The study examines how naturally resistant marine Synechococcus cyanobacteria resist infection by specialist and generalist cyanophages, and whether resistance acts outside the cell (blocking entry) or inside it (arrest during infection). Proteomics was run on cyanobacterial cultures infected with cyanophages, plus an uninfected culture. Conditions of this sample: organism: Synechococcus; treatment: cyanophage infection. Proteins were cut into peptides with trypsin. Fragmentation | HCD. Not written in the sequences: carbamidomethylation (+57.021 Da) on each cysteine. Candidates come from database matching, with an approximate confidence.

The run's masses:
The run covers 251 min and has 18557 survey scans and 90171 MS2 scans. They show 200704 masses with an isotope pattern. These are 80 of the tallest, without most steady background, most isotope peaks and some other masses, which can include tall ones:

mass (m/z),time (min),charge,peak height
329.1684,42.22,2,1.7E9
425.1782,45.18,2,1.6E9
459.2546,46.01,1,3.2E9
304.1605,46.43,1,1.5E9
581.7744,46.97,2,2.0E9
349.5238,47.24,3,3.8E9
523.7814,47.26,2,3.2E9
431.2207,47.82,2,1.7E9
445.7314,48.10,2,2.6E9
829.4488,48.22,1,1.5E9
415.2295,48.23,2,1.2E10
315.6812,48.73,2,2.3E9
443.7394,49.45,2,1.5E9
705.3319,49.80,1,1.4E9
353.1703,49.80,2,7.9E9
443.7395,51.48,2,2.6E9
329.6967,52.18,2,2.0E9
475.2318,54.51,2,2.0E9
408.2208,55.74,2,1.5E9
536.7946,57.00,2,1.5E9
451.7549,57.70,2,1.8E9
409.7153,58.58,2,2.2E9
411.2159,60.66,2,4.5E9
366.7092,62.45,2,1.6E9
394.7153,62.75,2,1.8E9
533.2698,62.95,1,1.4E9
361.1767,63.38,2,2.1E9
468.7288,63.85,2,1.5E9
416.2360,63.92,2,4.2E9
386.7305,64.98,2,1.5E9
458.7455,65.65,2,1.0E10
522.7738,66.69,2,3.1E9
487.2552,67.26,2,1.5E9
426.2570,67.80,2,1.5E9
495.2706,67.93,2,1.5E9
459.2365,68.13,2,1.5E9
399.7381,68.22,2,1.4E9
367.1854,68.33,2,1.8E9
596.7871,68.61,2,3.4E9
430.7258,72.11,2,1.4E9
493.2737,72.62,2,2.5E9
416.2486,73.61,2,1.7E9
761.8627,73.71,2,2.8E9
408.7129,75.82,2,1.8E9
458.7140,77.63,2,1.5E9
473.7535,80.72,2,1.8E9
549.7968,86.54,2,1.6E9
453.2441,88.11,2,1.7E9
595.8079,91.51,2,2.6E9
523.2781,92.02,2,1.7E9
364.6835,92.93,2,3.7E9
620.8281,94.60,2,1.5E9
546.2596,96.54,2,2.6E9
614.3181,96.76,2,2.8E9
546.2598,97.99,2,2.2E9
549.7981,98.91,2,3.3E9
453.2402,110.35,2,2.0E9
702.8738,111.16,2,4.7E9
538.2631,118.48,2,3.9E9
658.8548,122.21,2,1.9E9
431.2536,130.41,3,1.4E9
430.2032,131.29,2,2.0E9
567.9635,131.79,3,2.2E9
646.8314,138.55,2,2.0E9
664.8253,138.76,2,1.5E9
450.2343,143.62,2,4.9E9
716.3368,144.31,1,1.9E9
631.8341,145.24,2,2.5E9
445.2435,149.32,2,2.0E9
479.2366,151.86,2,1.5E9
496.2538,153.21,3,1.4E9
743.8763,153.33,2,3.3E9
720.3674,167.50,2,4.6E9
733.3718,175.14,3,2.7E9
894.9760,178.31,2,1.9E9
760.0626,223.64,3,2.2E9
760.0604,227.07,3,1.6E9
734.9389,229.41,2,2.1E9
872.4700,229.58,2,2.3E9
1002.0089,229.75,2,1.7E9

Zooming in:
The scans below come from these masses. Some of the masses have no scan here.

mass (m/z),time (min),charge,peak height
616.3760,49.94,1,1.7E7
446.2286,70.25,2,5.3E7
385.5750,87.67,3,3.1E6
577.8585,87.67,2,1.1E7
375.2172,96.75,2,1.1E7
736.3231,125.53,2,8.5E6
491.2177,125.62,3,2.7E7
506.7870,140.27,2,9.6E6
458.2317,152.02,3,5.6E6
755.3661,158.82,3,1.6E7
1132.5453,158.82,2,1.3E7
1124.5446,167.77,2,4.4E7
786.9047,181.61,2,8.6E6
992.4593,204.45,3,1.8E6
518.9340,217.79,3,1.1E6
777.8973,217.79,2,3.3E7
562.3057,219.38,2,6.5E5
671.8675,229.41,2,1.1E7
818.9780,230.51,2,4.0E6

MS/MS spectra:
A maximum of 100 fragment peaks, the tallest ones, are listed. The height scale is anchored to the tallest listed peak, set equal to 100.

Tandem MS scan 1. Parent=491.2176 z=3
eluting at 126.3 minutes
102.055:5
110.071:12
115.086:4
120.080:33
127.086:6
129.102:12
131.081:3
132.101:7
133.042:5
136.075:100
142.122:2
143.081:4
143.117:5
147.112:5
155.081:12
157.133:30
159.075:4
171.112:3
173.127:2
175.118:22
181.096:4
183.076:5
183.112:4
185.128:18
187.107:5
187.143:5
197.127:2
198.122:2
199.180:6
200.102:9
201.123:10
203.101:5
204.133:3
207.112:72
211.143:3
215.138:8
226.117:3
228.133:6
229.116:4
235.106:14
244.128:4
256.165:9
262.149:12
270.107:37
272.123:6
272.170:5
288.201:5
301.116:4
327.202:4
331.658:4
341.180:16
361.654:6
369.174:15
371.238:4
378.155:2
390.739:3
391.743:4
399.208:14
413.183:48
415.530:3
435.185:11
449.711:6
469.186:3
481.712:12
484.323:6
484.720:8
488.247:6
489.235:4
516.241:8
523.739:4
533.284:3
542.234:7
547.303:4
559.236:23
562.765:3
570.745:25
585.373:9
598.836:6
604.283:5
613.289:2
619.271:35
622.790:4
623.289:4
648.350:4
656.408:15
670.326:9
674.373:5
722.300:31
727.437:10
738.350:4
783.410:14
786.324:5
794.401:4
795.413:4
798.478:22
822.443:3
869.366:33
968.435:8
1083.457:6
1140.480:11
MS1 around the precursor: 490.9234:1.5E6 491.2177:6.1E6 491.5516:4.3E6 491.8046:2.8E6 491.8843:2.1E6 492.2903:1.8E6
Possible identities: {"AYPGDVFYCHSR": "firm"}
Fragment ions: 175.118 [y1], 262.149 [y2], 399.208 [y3], 559.236 [y4], 722.300 [y5], 361.654 [y5(2+)], 869.366 [y6], 435.185 [y6(2+)], 968.435 [y7], 484.720 [y7(2+)], 1083.457 [y8], 542.234 [y8(2+)], 1140.480 [y9], 570.745 [y9(2+)], 619.271 [y10(2+)], 413.183 [y10(3+)], 235.106 [b2], 207.112 [a2], 127.086 [int. PG-CO], 155.081 [int. PG], 270.107 [int. PGD], 272.123 [int. GDV], 369.174 [int. PGDV], 516.241 [int. PGDVF], 110.071 [imm. H], 120.080 [imm. F], 133.042 [imm. C(cam)], 136.075 [imm. Y]

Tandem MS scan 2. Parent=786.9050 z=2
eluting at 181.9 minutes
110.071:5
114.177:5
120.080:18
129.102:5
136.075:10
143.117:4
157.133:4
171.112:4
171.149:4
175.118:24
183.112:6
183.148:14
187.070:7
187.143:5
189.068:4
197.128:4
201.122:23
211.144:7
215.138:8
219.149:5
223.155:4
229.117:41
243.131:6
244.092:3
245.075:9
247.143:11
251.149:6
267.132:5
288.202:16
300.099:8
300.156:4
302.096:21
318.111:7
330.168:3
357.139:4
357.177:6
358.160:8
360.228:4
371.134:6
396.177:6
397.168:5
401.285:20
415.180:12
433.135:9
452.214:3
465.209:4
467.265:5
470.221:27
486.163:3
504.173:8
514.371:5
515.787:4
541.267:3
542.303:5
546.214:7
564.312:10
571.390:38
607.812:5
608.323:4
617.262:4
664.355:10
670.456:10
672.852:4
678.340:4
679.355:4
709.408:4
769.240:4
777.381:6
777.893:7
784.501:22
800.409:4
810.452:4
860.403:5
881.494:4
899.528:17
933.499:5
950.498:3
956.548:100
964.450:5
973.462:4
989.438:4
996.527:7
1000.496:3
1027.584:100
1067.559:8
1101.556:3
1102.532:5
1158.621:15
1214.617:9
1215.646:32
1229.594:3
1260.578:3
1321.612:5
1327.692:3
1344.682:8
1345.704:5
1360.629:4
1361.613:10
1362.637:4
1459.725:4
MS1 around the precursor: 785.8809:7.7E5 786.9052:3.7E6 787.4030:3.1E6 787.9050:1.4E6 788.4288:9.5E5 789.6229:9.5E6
Possible identities: {"LDEGMAGDNVGLLLR": "firm"}
Fragment ions: 175.118 [y1], 288.202 [y2], 401.285 [y3], 514.371 [y4], 571.390 [y5], 670.456 [y6], 784.501 [y7], 899.528 [y8], 956.548 [y9], 1027.584 [y10], 1158.621 [y11], 1215.646 [y12], 608.323 [y12(2+)], 1344.682 [y13], 672.852 [y13(2+)], 1459.725 [y14], 229.117 [b2], 358.160 [b3], 415.180 [b4], 546.214 [b5], 617.262 [b6], 397.168 [b4-H2O], 201.122 [a2], 330.168 [a3], 777.893 [p-H2O(2+)], 143.117 [int. GL-CO], 171.112 [int. GL], 187.070 [int. EG], 189.068 [int. GM], 244.092 [int. AGD], 245.075 [int. DE], 300.099 [int. EGM-H2O], 302.096 [int. DEG], 318.111 [int. EGM], 433.135 [int. DEGM]

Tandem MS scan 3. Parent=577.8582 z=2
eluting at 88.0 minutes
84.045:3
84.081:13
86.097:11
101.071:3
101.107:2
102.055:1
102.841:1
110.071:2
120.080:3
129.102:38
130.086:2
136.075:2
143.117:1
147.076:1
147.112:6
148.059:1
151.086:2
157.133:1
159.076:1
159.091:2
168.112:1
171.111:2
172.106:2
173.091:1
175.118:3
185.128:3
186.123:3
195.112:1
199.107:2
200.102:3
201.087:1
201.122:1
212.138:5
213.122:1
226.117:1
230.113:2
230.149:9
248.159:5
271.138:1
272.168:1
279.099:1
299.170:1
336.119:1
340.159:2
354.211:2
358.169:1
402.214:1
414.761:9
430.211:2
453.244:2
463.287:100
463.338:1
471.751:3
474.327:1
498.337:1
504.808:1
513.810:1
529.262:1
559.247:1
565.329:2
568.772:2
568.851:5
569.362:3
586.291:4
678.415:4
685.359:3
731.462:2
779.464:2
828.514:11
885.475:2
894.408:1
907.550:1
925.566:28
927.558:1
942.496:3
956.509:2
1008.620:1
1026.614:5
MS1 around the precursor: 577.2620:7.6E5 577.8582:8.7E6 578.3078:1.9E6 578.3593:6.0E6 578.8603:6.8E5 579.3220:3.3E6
Possible identities: {"KTPPASVLITK": "firm"}
Fragment ions: 147.112 [y1], 248.159 [y2], 474.327 [y4], 731.462 [y7], 828.514 [y8], 414.761 [y8(2+)], 925.566 [y9], 463.287 [y9(2+)], 1026.614 [y10], 513.810 [y10(2+)], 230.149 [b2], 907.550 [b9], 504.808 [b10(2+)], 129.102 [y1-H2O], 130.086 [y1-NH3], 212.138 [b2-H2O], 213.122 [b2-NH3], 101.107 [a1], 568.851 [p-H2O(2+)], 159.076 [int. AS], 171.111 [int. TP-CO], 195.112 [int. PP], 199.107 [int. TP], 565.329 [int. PPASVL], 84.081 [imm. K-NH3], 86.097 [imm. L/I]

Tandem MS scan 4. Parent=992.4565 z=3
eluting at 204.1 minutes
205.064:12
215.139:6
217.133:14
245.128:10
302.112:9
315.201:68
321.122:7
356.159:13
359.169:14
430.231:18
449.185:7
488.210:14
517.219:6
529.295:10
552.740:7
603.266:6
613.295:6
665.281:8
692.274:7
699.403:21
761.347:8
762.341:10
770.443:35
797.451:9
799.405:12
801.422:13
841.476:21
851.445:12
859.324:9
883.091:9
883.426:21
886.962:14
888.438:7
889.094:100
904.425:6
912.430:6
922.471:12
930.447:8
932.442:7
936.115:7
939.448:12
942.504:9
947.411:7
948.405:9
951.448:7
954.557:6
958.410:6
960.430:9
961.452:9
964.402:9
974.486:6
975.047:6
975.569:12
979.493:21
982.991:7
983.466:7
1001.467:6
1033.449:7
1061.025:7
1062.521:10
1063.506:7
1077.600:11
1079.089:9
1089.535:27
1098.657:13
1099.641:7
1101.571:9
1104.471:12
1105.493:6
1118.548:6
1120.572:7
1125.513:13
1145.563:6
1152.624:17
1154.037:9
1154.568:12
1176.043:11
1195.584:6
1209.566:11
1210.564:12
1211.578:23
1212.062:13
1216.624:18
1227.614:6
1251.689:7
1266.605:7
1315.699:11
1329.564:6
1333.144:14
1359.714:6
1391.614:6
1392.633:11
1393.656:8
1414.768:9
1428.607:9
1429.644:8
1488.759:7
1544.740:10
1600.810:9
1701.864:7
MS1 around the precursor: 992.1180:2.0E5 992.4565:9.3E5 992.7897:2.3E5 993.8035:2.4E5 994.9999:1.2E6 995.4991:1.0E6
Possible identities: none found

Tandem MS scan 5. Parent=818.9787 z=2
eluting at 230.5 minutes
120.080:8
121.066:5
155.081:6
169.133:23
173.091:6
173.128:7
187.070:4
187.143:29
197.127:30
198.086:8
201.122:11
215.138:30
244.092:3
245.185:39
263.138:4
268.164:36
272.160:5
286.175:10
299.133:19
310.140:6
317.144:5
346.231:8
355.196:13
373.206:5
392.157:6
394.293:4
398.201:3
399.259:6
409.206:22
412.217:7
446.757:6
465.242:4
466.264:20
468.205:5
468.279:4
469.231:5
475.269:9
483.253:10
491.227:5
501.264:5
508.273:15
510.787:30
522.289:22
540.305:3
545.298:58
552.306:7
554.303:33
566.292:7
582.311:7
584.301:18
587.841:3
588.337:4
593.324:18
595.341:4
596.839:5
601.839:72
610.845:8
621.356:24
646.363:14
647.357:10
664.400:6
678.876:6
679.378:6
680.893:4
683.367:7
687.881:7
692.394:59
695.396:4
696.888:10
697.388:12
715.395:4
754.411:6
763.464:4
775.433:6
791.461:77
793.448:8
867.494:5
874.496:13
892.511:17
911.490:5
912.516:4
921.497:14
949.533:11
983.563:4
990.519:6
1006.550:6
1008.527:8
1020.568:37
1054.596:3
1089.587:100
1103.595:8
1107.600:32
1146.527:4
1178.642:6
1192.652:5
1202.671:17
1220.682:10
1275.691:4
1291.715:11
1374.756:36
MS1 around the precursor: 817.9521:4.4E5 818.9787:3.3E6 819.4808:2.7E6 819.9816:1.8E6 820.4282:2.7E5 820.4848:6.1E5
Possible identities: {"VPPDVLAVTGASLATLL": "fair", "PVPDVLAVTGASLATLL": "speculative"}
The order of two neighbouring residues is in doubt.
Fragment ions, taking the likeliest candidate: 245.185 [y2], 346.231 [y3], 197.127 [b2], 409.206 [b4], 508.273 [b5], 621.356 [b6], 692.394 [b7], 791.461 [b8], 892.511 [b9], 949.533 [b10], 1020.568 [b11], 1107.600 [b12], 1220.682 [b13], 1291.715 [b14], 399.259 [y4-H2O], 874.496 [b9-H2O], 1089.587 [b12-H2O], 1202.671 [b13-H2O], 1374.756 [b15-H2O], 169.133 [a2], 664.400 [a7], 763.464 [a8], 155.081 [int. AT-H2O], 173.091 [int. AT], 173.128 [int. VT-CO], 187.143 [int. TL-CO], 201.122 [int. VT], 215.138 [int. TL], 268.164 [int. LAT-H2O], 272.160 [int. AVT], 286.175 [int. LAT], 310.140 [int. PPD], 317.144 [int. TGAS], 373.206 [int. SLAT], 522.289 [int. PPDVL], 593.324 [int. PPDVLA], 595.341 [int. PDVLAV]

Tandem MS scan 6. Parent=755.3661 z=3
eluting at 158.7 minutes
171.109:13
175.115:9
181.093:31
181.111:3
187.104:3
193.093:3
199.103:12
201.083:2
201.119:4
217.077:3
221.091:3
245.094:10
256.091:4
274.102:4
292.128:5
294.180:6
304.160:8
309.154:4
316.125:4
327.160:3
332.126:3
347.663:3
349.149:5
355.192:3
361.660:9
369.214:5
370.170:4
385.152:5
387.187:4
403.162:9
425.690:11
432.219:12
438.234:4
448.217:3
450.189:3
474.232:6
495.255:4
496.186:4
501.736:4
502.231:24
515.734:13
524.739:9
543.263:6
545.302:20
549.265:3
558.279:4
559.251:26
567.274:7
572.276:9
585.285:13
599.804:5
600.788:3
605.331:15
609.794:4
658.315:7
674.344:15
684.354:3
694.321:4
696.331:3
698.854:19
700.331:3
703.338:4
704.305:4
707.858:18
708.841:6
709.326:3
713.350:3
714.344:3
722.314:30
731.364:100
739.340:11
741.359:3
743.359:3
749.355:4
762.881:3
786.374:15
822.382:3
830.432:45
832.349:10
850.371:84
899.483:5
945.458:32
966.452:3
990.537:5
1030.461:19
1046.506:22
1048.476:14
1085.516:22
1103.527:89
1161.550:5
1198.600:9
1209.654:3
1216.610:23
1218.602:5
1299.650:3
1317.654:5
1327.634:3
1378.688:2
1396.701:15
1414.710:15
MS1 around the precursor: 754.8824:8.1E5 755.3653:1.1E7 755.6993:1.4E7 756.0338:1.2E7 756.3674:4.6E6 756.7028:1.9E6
Possible identities: {"M[Oxidation]PSAVGYQPTLGTDVGELQER": "firm"}
Fragment ions: 304.160 [y2], 432.219 [y3], 545.302 [y4], 674.344 [y5], 731.364 [y6], 830.432 [y7], 945.458 [y8], 1046.506 [y9], 1103.527 [y10], 1216.610 [y11], 1317.654 [y12], 1414.710 [y13], 707.858 [y13(2+)], 245.094 [b2], 332.126 [b3], 403.162 [b4], 502.231 [b5], 559.251 [b6], 722.314 [b7], 850.371 [b8], 1048.476 [b10], 1161.550 [b11], 713.350 [y6-H2O], 714.344 [y6-NH3], 1085.516 [y10-H2O], 543.263 [y10-H2O(2+)], 1198.600 [y11-H2O], 599.804 [y11-H2O(2+)], 1299.650 [y12-H2O], 1396.701 [y13-H2O], 698.854 [y13-H2O(2+)], 762.881 [y14-H2O(2+)], 385.152 [b4-H2O], 438.234 [b5-CH4SO], 495.255 [b6-CH4SO], 658.315 [b7-CH4SO], 704.305 [b7-H2O], 786.374 [b8-CH4SO], 1030.461 [b10-H2O], 474.232 [a5], 694.321 [a7], 822.382 [a8], 749.355 [p-H2O(3+)], 221.091 [int. GY], 256.091 [int. GTD-H2O], 274.102 [int. GTD], 292.128 [int. YQ], 349.149 [int. GYQ], 369.214 [int. PTLG], 387.187 [int. LGTD], 448.217 [int. VGYQ], 585.285 [int. PTLGTD]

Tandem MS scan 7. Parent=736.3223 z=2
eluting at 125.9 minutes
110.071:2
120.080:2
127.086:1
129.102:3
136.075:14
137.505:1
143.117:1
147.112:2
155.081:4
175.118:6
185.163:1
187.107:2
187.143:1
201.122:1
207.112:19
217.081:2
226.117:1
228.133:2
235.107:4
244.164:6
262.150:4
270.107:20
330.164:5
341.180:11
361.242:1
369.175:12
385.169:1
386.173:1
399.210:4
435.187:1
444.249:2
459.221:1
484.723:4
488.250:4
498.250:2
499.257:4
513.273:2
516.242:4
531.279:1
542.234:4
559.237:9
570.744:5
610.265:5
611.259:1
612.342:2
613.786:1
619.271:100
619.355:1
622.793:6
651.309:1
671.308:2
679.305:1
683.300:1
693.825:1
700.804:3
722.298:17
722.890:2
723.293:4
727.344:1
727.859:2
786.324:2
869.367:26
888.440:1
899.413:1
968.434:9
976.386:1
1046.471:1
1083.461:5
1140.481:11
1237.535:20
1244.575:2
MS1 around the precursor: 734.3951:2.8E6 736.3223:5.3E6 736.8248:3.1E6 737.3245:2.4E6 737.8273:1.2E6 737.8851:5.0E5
The same neutral mass as scan 1, in a different charge state and at about the same time. Shared peaks include scan 1's y6(2+), y7, y7(2+), y8, y8(2+), y9, y9(2+) and y10(2+).
Possible identities: {"AYPGDVFYCHSR": "firm"}
Fragment ions: 175.118 [y1], 262.150 [y2], 399.210 [y3], 559.237 [y4], 722.298 [y5], 869.367 [y6], 435.187 [y6(2+)], 968.434 [y7], 484.723 [y7(2+)], 1083.461 [y8], 542.234 [y8(2+)], 1140.481 [y9], 570.744 [y9(2+)], 1237.535 [y10], 619.271 [y10(2+)], 700.804 [y11(2+)], 235.107 [b2], 610.265 [y10-H2O(2+)], 207.112 [a2], 127.086 [int. PG-CO], 155.081 [int. PG], 270.107 [int. PGD], 369.175 [int. PGDV], 516.242 [int. PGDVF], 679.305 [int. PGDVFY], 110.071 [imm. H], 120.080 [imm. F], 136.075 [imm. Y]

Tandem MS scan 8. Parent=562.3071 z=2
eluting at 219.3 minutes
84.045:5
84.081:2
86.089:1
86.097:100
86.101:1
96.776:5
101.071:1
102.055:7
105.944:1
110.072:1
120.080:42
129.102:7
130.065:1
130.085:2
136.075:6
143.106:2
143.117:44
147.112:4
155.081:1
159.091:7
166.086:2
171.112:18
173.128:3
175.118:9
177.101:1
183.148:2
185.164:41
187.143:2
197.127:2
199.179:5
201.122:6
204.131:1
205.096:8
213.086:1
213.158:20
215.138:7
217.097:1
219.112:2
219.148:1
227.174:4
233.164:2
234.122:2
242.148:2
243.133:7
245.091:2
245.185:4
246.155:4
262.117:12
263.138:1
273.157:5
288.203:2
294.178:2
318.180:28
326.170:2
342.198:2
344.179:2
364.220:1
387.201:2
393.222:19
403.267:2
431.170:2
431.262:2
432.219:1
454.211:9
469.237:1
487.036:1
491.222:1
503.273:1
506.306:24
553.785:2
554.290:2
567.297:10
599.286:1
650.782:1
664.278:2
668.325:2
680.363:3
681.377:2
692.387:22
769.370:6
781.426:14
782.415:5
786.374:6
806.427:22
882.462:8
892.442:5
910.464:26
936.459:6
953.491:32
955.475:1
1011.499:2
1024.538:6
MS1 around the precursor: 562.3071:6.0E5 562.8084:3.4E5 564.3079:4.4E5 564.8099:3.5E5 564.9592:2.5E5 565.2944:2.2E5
Possible identities: {"AVFNWLFAR": "firm"}
Fragment ions: 175.118 [y1], 246.155 [y2], 393.222 [y3], 506.306 [y4], 692.387 [y5], 806.427 [y6], 953.491 [y7], 171.112 [b2], 318.180 [b3], 432.219 [b4], 936.459 [y7-NH3], 143.117 [a2], 553.785 [p-NH3(2+)], 219.112 [int. FA], 234.122 [int. FN-CO], 262.117 [int. FN], 86.097 [imm. L/I], 120.080 [imm. F], 159.091 [imm. W], 554.290 [p-NH3(2+) 13C]

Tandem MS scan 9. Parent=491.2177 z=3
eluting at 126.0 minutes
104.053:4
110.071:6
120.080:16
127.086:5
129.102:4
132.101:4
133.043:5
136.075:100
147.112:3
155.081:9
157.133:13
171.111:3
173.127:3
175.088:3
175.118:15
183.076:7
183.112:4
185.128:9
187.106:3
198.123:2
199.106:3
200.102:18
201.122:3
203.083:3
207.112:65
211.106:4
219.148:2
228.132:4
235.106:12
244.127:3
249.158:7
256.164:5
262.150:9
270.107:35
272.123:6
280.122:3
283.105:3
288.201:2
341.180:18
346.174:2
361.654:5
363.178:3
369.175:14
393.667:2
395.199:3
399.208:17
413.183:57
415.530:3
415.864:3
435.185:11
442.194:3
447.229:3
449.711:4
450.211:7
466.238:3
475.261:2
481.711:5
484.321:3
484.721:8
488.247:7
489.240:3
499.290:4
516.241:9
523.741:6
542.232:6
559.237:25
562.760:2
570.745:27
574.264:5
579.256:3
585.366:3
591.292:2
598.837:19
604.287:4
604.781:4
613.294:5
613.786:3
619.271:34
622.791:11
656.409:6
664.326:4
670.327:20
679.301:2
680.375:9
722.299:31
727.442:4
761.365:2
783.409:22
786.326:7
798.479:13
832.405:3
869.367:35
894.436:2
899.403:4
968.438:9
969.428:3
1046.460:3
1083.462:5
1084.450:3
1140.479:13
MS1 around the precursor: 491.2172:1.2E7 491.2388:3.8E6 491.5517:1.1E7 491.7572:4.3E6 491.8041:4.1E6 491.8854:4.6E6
The same precursor as scan 1 and at about the same time. The peaks in common include that scan's y7, y7(2+), y8, y8(2+), y9, y9(2+), y10(2+) and y10(3+).
Possible identities: {"AYPGDVFYCHSR": "firm"}
Fragment ions: 175.118 [y1], 262.150 [y2], 399.208 [y3], 559.237 [y4], 280.122 [y4(2+)], 722.299 [y5], 361.654 [y5(2+)], 869.367 [y6], 435.185 [y6(2+)], 968.438 [y7], 484.721 [y7(2+)], 1083.462 [y8], 542.232 [y8(2+)], 1140.479 [y9], 570.745 [y9(2+)], 619.271 [y10(2+)], 413.183 [y10(3+)], 235.106 [b2], 207.112 [a2], 127.086 [int. PG-CO], 155.081 [int. PG], 270.107 [int. PGD], 272.123 [int. GDV], 369.175 [int. PGDV], 516.241 [int. PGDVF], 679.301 [int. PGDVFY], 110.071 [imm. H], 120.080 [imm. F], 133.043 [imm. C(cam)], 136.075 [imm. Y]

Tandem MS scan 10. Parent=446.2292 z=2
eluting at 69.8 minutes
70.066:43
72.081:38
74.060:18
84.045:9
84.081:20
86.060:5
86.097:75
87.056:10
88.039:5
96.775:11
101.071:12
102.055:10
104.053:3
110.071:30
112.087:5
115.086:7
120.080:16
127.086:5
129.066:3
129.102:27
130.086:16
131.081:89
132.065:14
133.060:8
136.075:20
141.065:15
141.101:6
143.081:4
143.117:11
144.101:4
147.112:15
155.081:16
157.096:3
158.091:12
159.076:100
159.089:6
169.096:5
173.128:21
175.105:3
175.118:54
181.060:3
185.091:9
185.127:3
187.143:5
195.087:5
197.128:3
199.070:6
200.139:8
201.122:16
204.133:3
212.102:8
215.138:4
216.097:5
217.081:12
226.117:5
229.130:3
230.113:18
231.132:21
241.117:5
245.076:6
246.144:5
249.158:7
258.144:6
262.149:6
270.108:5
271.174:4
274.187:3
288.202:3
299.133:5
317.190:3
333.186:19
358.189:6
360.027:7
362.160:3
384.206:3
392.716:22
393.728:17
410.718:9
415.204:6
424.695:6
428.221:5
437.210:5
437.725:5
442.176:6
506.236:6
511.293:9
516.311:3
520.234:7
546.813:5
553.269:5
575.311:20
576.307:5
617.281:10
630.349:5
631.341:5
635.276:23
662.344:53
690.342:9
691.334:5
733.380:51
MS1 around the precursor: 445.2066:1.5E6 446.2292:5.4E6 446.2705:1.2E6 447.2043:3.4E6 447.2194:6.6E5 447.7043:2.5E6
Possible identities: {"SAASELASR": "firm"}
Fragment ions: 175.118 [y1], 262.149 [y2], 333.186 [y3], 575.311 [y5], 662.344 [y6], 733.380 [y7], 159.076 [b2], 230.113 [b3], 158.091 [y1-NH3], 358.189 [y7-H2O(2+)], 141.065 [b2-H2O], 212.102 [b3-H2O], 299.133 [b4-H2O], 131.081 [a2], 115.086 [int. AA-CO], 143.081 [int. AA], 185.127 [int. LA], 199.070 [int. SE-H2O], 217.081 [int. SE], 84.045 [imm. E-H2O], 86.097 [imm. L/I], 102.055 [imm. E], 112.087 [imm. R-NH3]

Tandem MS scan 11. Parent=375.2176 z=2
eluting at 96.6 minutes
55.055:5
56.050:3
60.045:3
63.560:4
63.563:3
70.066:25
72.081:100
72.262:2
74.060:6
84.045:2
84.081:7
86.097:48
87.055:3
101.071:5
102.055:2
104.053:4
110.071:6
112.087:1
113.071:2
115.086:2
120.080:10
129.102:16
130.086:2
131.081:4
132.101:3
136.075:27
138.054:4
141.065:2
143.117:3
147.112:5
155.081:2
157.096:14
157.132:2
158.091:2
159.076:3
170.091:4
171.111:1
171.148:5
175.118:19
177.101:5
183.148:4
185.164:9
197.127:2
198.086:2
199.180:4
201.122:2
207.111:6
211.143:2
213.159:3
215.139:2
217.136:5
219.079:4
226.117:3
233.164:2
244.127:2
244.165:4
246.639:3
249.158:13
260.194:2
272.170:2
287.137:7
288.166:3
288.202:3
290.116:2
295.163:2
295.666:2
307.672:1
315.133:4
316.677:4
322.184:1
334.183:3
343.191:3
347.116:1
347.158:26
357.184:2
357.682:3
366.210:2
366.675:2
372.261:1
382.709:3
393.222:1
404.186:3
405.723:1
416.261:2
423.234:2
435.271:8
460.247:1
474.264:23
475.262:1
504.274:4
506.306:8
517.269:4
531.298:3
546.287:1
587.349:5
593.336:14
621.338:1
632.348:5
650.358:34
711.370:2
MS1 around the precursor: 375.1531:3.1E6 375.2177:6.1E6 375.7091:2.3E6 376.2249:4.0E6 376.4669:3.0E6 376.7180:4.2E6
Possible identities: {"VGSAFLR": "firm"}
Fragment ions: 175.118 [y1], 288.202 [y2], 435.271 [y3], 506.306 [y4], 593.336 [y5], 650.358 [y6], 157.096 [b2], 244.127 [b3], 158.091 [y1-NH3], 288.166 [y5-H2O(2+)], 632.348 [y6-H2O], 316.677 [y6-H2O(2+)], 226.117 [b3-H2O], 129.102 [a2], 366.210 [p-H2O(2+)], 131.081 [int. SA-CO], 141.065 [int. SA-H2O], 159.076 [int. SA], 60.045 [imm. S], 72.081 [imm. V], 86.097 [imm. L/I], 112.087 [imm. R-NH3], 120.080 [imm. F]

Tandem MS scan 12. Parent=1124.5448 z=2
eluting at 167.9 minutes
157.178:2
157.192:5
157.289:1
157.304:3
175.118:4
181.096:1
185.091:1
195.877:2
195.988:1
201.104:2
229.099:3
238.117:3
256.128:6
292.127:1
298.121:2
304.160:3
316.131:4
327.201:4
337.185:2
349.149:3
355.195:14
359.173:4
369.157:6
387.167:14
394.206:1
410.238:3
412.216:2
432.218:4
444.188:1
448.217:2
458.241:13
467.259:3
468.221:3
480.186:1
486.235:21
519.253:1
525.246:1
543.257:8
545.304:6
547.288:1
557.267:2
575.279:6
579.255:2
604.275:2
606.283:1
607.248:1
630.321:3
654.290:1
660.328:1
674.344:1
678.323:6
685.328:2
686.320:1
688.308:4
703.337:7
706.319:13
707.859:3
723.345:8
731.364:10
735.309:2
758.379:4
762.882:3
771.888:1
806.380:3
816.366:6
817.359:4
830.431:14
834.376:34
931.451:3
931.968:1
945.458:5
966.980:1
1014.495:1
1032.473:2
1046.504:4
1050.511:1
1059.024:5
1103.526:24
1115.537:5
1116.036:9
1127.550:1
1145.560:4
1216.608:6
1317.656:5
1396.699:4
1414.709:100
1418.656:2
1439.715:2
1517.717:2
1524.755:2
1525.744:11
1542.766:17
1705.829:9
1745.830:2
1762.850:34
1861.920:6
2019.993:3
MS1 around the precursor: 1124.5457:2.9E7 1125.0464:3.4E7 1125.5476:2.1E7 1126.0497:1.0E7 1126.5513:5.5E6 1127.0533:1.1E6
Relative to scan 6, the neutral mass is about 16.00 Da lighter. The peaks in common include that scan's y7, y8, y9, y10, y11, y12, y13 and y13(2+). Moved by the same mass: that scan's b2 to 229.099, b3 to 316.131, b4 to 387.167, b5 to 486.235, b6 to 543.257.
Possible identities: {"MPSAVGYQPTLGTDVGELQER": "firm"}
Fragment ions: 175.118 [y1], 304.160 [y2], 432.218 [y3], 545.304 [y4], 674.344 [y5], 731.364 [y6], 830.431 [y7], 945.458 [y8], 1046.504 [y9], 1103.526 [y10], 1216.608 [y11], 1317.656 [y12], 1414.709 [y13], 707.859 [y13(2+)], 1542.766 [y14], 771.888 [y14(2+)], 1705.829 [y15], 1762.850 [y16], 1861.920 [y17], 966.980 [y18(2+)], 2019.993 [y19], 1059.024 [y20(2+)], 229.099 [b2], 316.131 [b3], 387.167 [b4], 486.235 [b5], 543.257 [b6], 706.319 [b7], 834.376 [b8], 1032.473 [b10], 1145.560 [b11], 1418.656 [b14], 1517.717 [b15], 1396.699 [y13-H2O], 1524.755 [y14-H2O], 1525.744 [y14-NH3], 762.882 [y14-H2O(2+)], 1745.830 [y16-NH3], 1050.511 [y20-NH3(2+)], 298.121 [b3-H2O], 369.157 [b4-H2O], 468.221 [b5-H2O], 525.246 [b6-H2O], 688.308 [b7-H2O], 816.366 [b8-H2O], 1127.550 [b11-H2O], 201.104 [a2], 359.173 [a4], 458.241 [a5], 678.323 [a7], 806.380 [a8], 1115.537 [p-H2O(2+)], 1116.036 [p-NH3(2+)], 185.091 [int. PS], 238.117 [int. PSA-H2O], 256.128 [int. PSA], 292.127 [int. YQ], 349.149 [int. GYQ], 355.195 [int. PSAV], 412.216 [int. PSAVG], 448.217 [int. VGYQ], 575.279 [int. PSAVGY]

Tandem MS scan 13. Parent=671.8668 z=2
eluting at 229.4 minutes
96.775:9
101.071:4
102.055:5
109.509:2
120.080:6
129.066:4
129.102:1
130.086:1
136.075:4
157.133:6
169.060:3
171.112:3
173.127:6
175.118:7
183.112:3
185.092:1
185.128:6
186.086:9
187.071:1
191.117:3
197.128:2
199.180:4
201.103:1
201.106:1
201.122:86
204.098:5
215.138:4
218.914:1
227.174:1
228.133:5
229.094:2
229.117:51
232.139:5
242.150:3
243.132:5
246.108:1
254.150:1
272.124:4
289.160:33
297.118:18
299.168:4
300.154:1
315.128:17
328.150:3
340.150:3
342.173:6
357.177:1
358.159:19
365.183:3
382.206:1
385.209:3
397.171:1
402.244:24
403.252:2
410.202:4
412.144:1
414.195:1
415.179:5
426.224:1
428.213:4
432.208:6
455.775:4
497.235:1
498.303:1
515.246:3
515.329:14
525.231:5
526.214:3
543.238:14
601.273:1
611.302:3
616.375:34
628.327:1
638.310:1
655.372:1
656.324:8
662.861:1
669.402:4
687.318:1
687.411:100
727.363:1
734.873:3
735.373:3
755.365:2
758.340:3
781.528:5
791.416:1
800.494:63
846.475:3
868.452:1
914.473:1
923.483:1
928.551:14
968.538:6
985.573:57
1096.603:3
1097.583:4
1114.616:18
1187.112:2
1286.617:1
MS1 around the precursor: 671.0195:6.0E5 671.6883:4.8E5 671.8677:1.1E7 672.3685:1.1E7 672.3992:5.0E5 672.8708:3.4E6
Possible identities: {"DLEGQIATLLGGR": "firm"}
Fragment ions: 175.118 [y1], 232.139 [y2], 289.160 [y3], 402.244 [y4], 515.329 [y5], 616.375 [y6], 687.411 [y7], 800.494 [y8], 928.551 [y9], 985.573 [y10], 1114.616 [y11], 229.117 [b2], 358.159 [b3], 415.179 [b4], 543.238 [b5], 656.324 [b6], 727.363 [b7], 498.303 [y5-NH3], 669.402 [y7-H2O], 455.775 [y9-H2O(2+)], 968.538 [y10-NH3], 1096.603 [y11-H2O], 1097.583 [y11-NH3], 340.150 [b3-H2O], 397.171 [b4-H2O], 525.231 [b5-H2O], 526.214 [b5-NH3], 638.310 [b6-H2O], 923.483 [b9-H2O], 201.122 [a2], 515.246 [a5], 628.327 [a6], 662.861 [p-H2O(2+)], 157.133 [int. IA-CO], 169.060 [int. EG-H2O], 171.112 [int. LG], 185.128 [int. IA], 186.086 [int. GQ], 187.071 [int. EG], 197.128 [int. TL-H2O], 199.180 [int. LL-CO], 215.138 [int. TL], 227.174 [int. LL], 228.133 [int. LGG], 242.150 [int. QI], 243.132 [int. LE], 297.118 [int. EGQ-H2O], 299.168 [int. GQI], 300.154 [int. LEG], 315.128 [int. EGQ], 428.213 [int. LEGQ], 101.071 [imm. Q], 102.055 [imm. E]

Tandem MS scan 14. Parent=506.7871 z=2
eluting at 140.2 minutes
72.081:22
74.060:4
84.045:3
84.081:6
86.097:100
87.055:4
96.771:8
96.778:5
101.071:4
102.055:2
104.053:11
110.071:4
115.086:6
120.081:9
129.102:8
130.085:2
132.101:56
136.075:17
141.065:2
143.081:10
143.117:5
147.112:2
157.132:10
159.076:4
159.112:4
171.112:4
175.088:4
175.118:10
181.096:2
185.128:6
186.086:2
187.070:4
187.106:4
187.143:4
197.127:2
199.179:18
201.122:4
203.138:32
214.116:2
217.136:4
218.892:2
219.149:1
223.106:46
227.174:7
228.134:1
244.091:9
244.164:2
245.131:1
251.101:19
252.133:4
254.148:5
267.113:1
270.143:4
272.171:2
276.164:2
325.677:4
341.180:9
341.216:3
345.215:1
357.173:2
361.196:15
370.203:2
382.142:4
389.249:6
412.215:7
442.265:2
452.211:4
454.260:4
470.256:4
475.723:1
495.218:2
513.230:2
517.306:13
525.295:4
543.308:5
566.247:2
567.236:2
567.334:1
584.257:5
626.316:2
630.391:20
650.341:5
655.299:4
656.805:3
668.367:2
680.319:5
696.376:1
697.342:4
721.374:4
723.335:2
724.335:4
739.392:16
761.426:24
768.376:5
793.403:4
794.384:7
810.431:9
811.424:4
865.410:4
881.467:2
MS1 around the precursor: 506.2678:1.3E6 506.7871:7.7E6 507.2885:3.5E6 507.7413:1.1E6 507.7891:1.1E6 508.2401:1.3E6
Possible identities: {"IINEPTAAAL": "good", "ILNEPTAAAL": "speculative"}
These differ only by I and L, which have the same mass.
Fragment ions, taking the likeliest candidate: 132.101 [y1], 203.138 [y2], 345.215 [y4], 543.308 [y6], 227.174 [b2], 341.216 [b3], 470.256 [b4], 739.392 [b7], 810.431 [b8], 881.467 [b9], 185.128 [y2-H2O], 525.295 [y6-H2O], 650.341 [b6-H2O], 793.403 [b8-NH3], 199.179 [a2], 442.265 [a4], 214.116 [int. AAA], 252.133 [int. PTA-H2O], 270.143 [int. PTA], 341.180 [int. PTAA], 357.173 [int. INE], 412.215 [int. PTAAA], 74.060 [imm. T], 84.045 [imm. E-H2O], 86.097 [imm. L/I], 87.055 [imm. N], 102.055 [imm. E]

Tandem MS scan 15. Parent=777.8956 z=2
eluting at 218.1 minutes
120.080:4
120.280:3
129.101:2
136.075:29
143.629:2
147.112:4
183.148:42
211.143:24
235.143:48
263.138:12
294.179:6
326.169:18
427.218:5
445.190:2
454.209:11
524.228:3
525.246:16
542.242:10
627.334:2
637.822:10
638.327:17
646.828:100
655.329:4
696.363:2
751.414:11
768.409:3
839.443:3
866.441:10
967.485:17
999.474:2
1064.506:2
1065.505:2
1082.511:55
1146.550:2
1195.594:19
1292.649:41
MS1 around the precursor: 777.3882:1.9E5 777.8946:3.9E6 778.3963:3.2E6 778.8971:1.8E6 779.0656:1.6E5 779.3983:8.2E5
Possible identities: {"YVPLDTDLLACFK": "firm"}
Fragment ions: 147.112 [y1], 294.179 [y2], 454.209 [y3], 525.246 [y4], 638.327 [y5], 751.414 [y6], 866.441 [y7], 967.485 [y8], 1082.511 [y9], 1195.594 [y10], 1292.649 [y11], 646.828 [y11(2+)], 696.363 [y12(2+)], 263.138 [b2], 129.101 [y1-H2O], 1064.506 [y9-H2O], 637.822 [y11-H2O(2+)], 235.143 [a2], 183.148 [int. PL-CO], 211.143 [int. PL], 326.169 [int. PLD], 427.218 [int. PLDT], 445.190 [int. LDTD], 542.242 [int. PLDTD], 655.329 [int. PLDTDL], 120.080 [imm. F], 136.075 [imm. Y], 1065.505 [y9-H2O 13C]

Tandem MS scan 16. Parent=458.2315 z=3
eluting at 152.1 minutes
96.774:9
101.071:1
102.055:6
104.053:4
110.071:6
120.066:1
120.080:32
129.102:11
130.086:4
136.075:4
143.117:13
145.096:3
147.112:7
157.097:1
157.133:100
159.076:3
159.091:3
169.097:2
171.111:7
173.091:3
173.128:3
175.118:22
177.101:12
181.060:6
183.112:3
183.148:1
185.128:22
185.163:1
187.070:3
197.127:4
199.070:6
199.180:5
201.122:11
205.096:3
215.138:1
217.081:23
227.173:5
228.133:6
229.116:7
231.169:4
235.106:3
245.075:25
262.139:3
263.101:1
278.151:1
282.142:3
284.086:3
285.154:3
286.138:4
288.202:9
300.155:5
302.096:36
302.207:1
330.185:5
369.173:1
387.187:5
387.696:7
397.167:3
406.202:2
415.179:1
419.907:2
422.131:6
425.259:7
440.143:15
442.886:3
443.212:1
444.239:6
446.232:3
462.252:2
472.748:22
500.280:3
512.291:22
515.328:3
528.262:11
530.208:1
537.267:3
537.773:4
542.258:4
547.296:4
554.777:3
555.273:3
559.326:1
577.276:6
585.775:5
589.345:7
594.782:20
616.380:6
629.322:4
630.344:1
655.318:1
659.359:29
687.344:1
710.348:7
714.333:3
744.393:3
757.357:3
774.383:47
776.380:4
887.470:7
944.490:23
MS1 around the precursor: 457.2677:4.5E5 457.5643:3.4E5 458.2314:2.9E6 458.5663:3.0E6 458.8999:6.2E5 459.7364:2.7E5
Possible identities: {"AIDEGLDFSHLR": "tentative", "ALDEGLDFSHLR": "tentative"}
These differ only by I and L, which have the same mass.
Fragment ions, taking the likeliest candidate: 175.118 [y1], 288.202 [y2], 425.259 [y3], 512.291 [y4], 659.359 [y5], 330.185 [y5(2+)], 774.383 [y6], 387.696 [y6(2+)], 887.470 [y7], 444.239 [y7(2+)], 944.490 [y8], 472.748 [y8(2+)], 537.267 [y9(2+)], 594.782 [y10(2+)], 185.128 [b2], 300.155 [b3], 714.333 [b7], 757.357 [y6-NH3], 528.262 [y9-H2O(2+)], 585.775 [y10-H2O(2+)], 282.142 [b3-H2O], 157.133 [a2], 143.117 [int. GL-CO], 159.076 [int. EG-CO], 171.111 [int. GL], 187.070 [int. EG], 201.122 [int. ID-CO], 217.081 [int. DE-CO], 229.116 [int. ID], 235.106 [int. FS], 245.075 [int. DE], 263.101 [int. DF], 284.086 [int. DEG-H2O], 286.138 [int. GLD], 302.096 [int. DEG], 415.179 [int. IDEG], 102.055 [imm. E], 110.071 [imm. H], 120.080 [imm. F]

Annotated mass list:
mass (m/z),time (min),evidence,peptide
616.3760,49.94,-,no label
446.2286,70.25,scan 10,SAASELASR
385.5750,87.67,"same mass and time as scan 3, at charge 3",KTPPASVLITK
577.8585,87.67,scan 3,KTPPASVLITK
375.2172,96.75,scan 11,VGSAFLR
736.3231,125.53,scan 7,AYPGDVFYCHSR
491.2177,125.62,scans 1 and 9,AYPGDVFYCHSR
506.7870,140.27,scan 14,IINEPTAAAL
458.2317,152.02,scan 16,AIDEGLDFSHLR (I or L uncertain)
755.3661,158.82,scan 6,M[Oxidation]PSAVGYQPTLGTDVGELQER
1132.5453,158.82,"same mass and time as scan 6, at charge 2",M[Oxidation]PSAVGYQPTLGTDVGELQER
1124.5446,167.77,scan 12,MPSAVGYQPTLGTDVGELQER
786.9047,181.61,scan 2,LDEGMAGDNVGLLLR
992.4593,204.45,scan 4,no label
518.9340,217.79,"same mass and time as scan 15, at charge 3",YVPLDTDLLACFK
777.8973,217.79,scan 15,YVPLDTDLLACFK
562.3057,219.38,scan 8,AVFNWLFAR
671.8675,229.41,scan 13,DLEGQIATLLGGR
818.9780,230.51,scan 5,VPPDVLAVTGASLATLL (uncertain)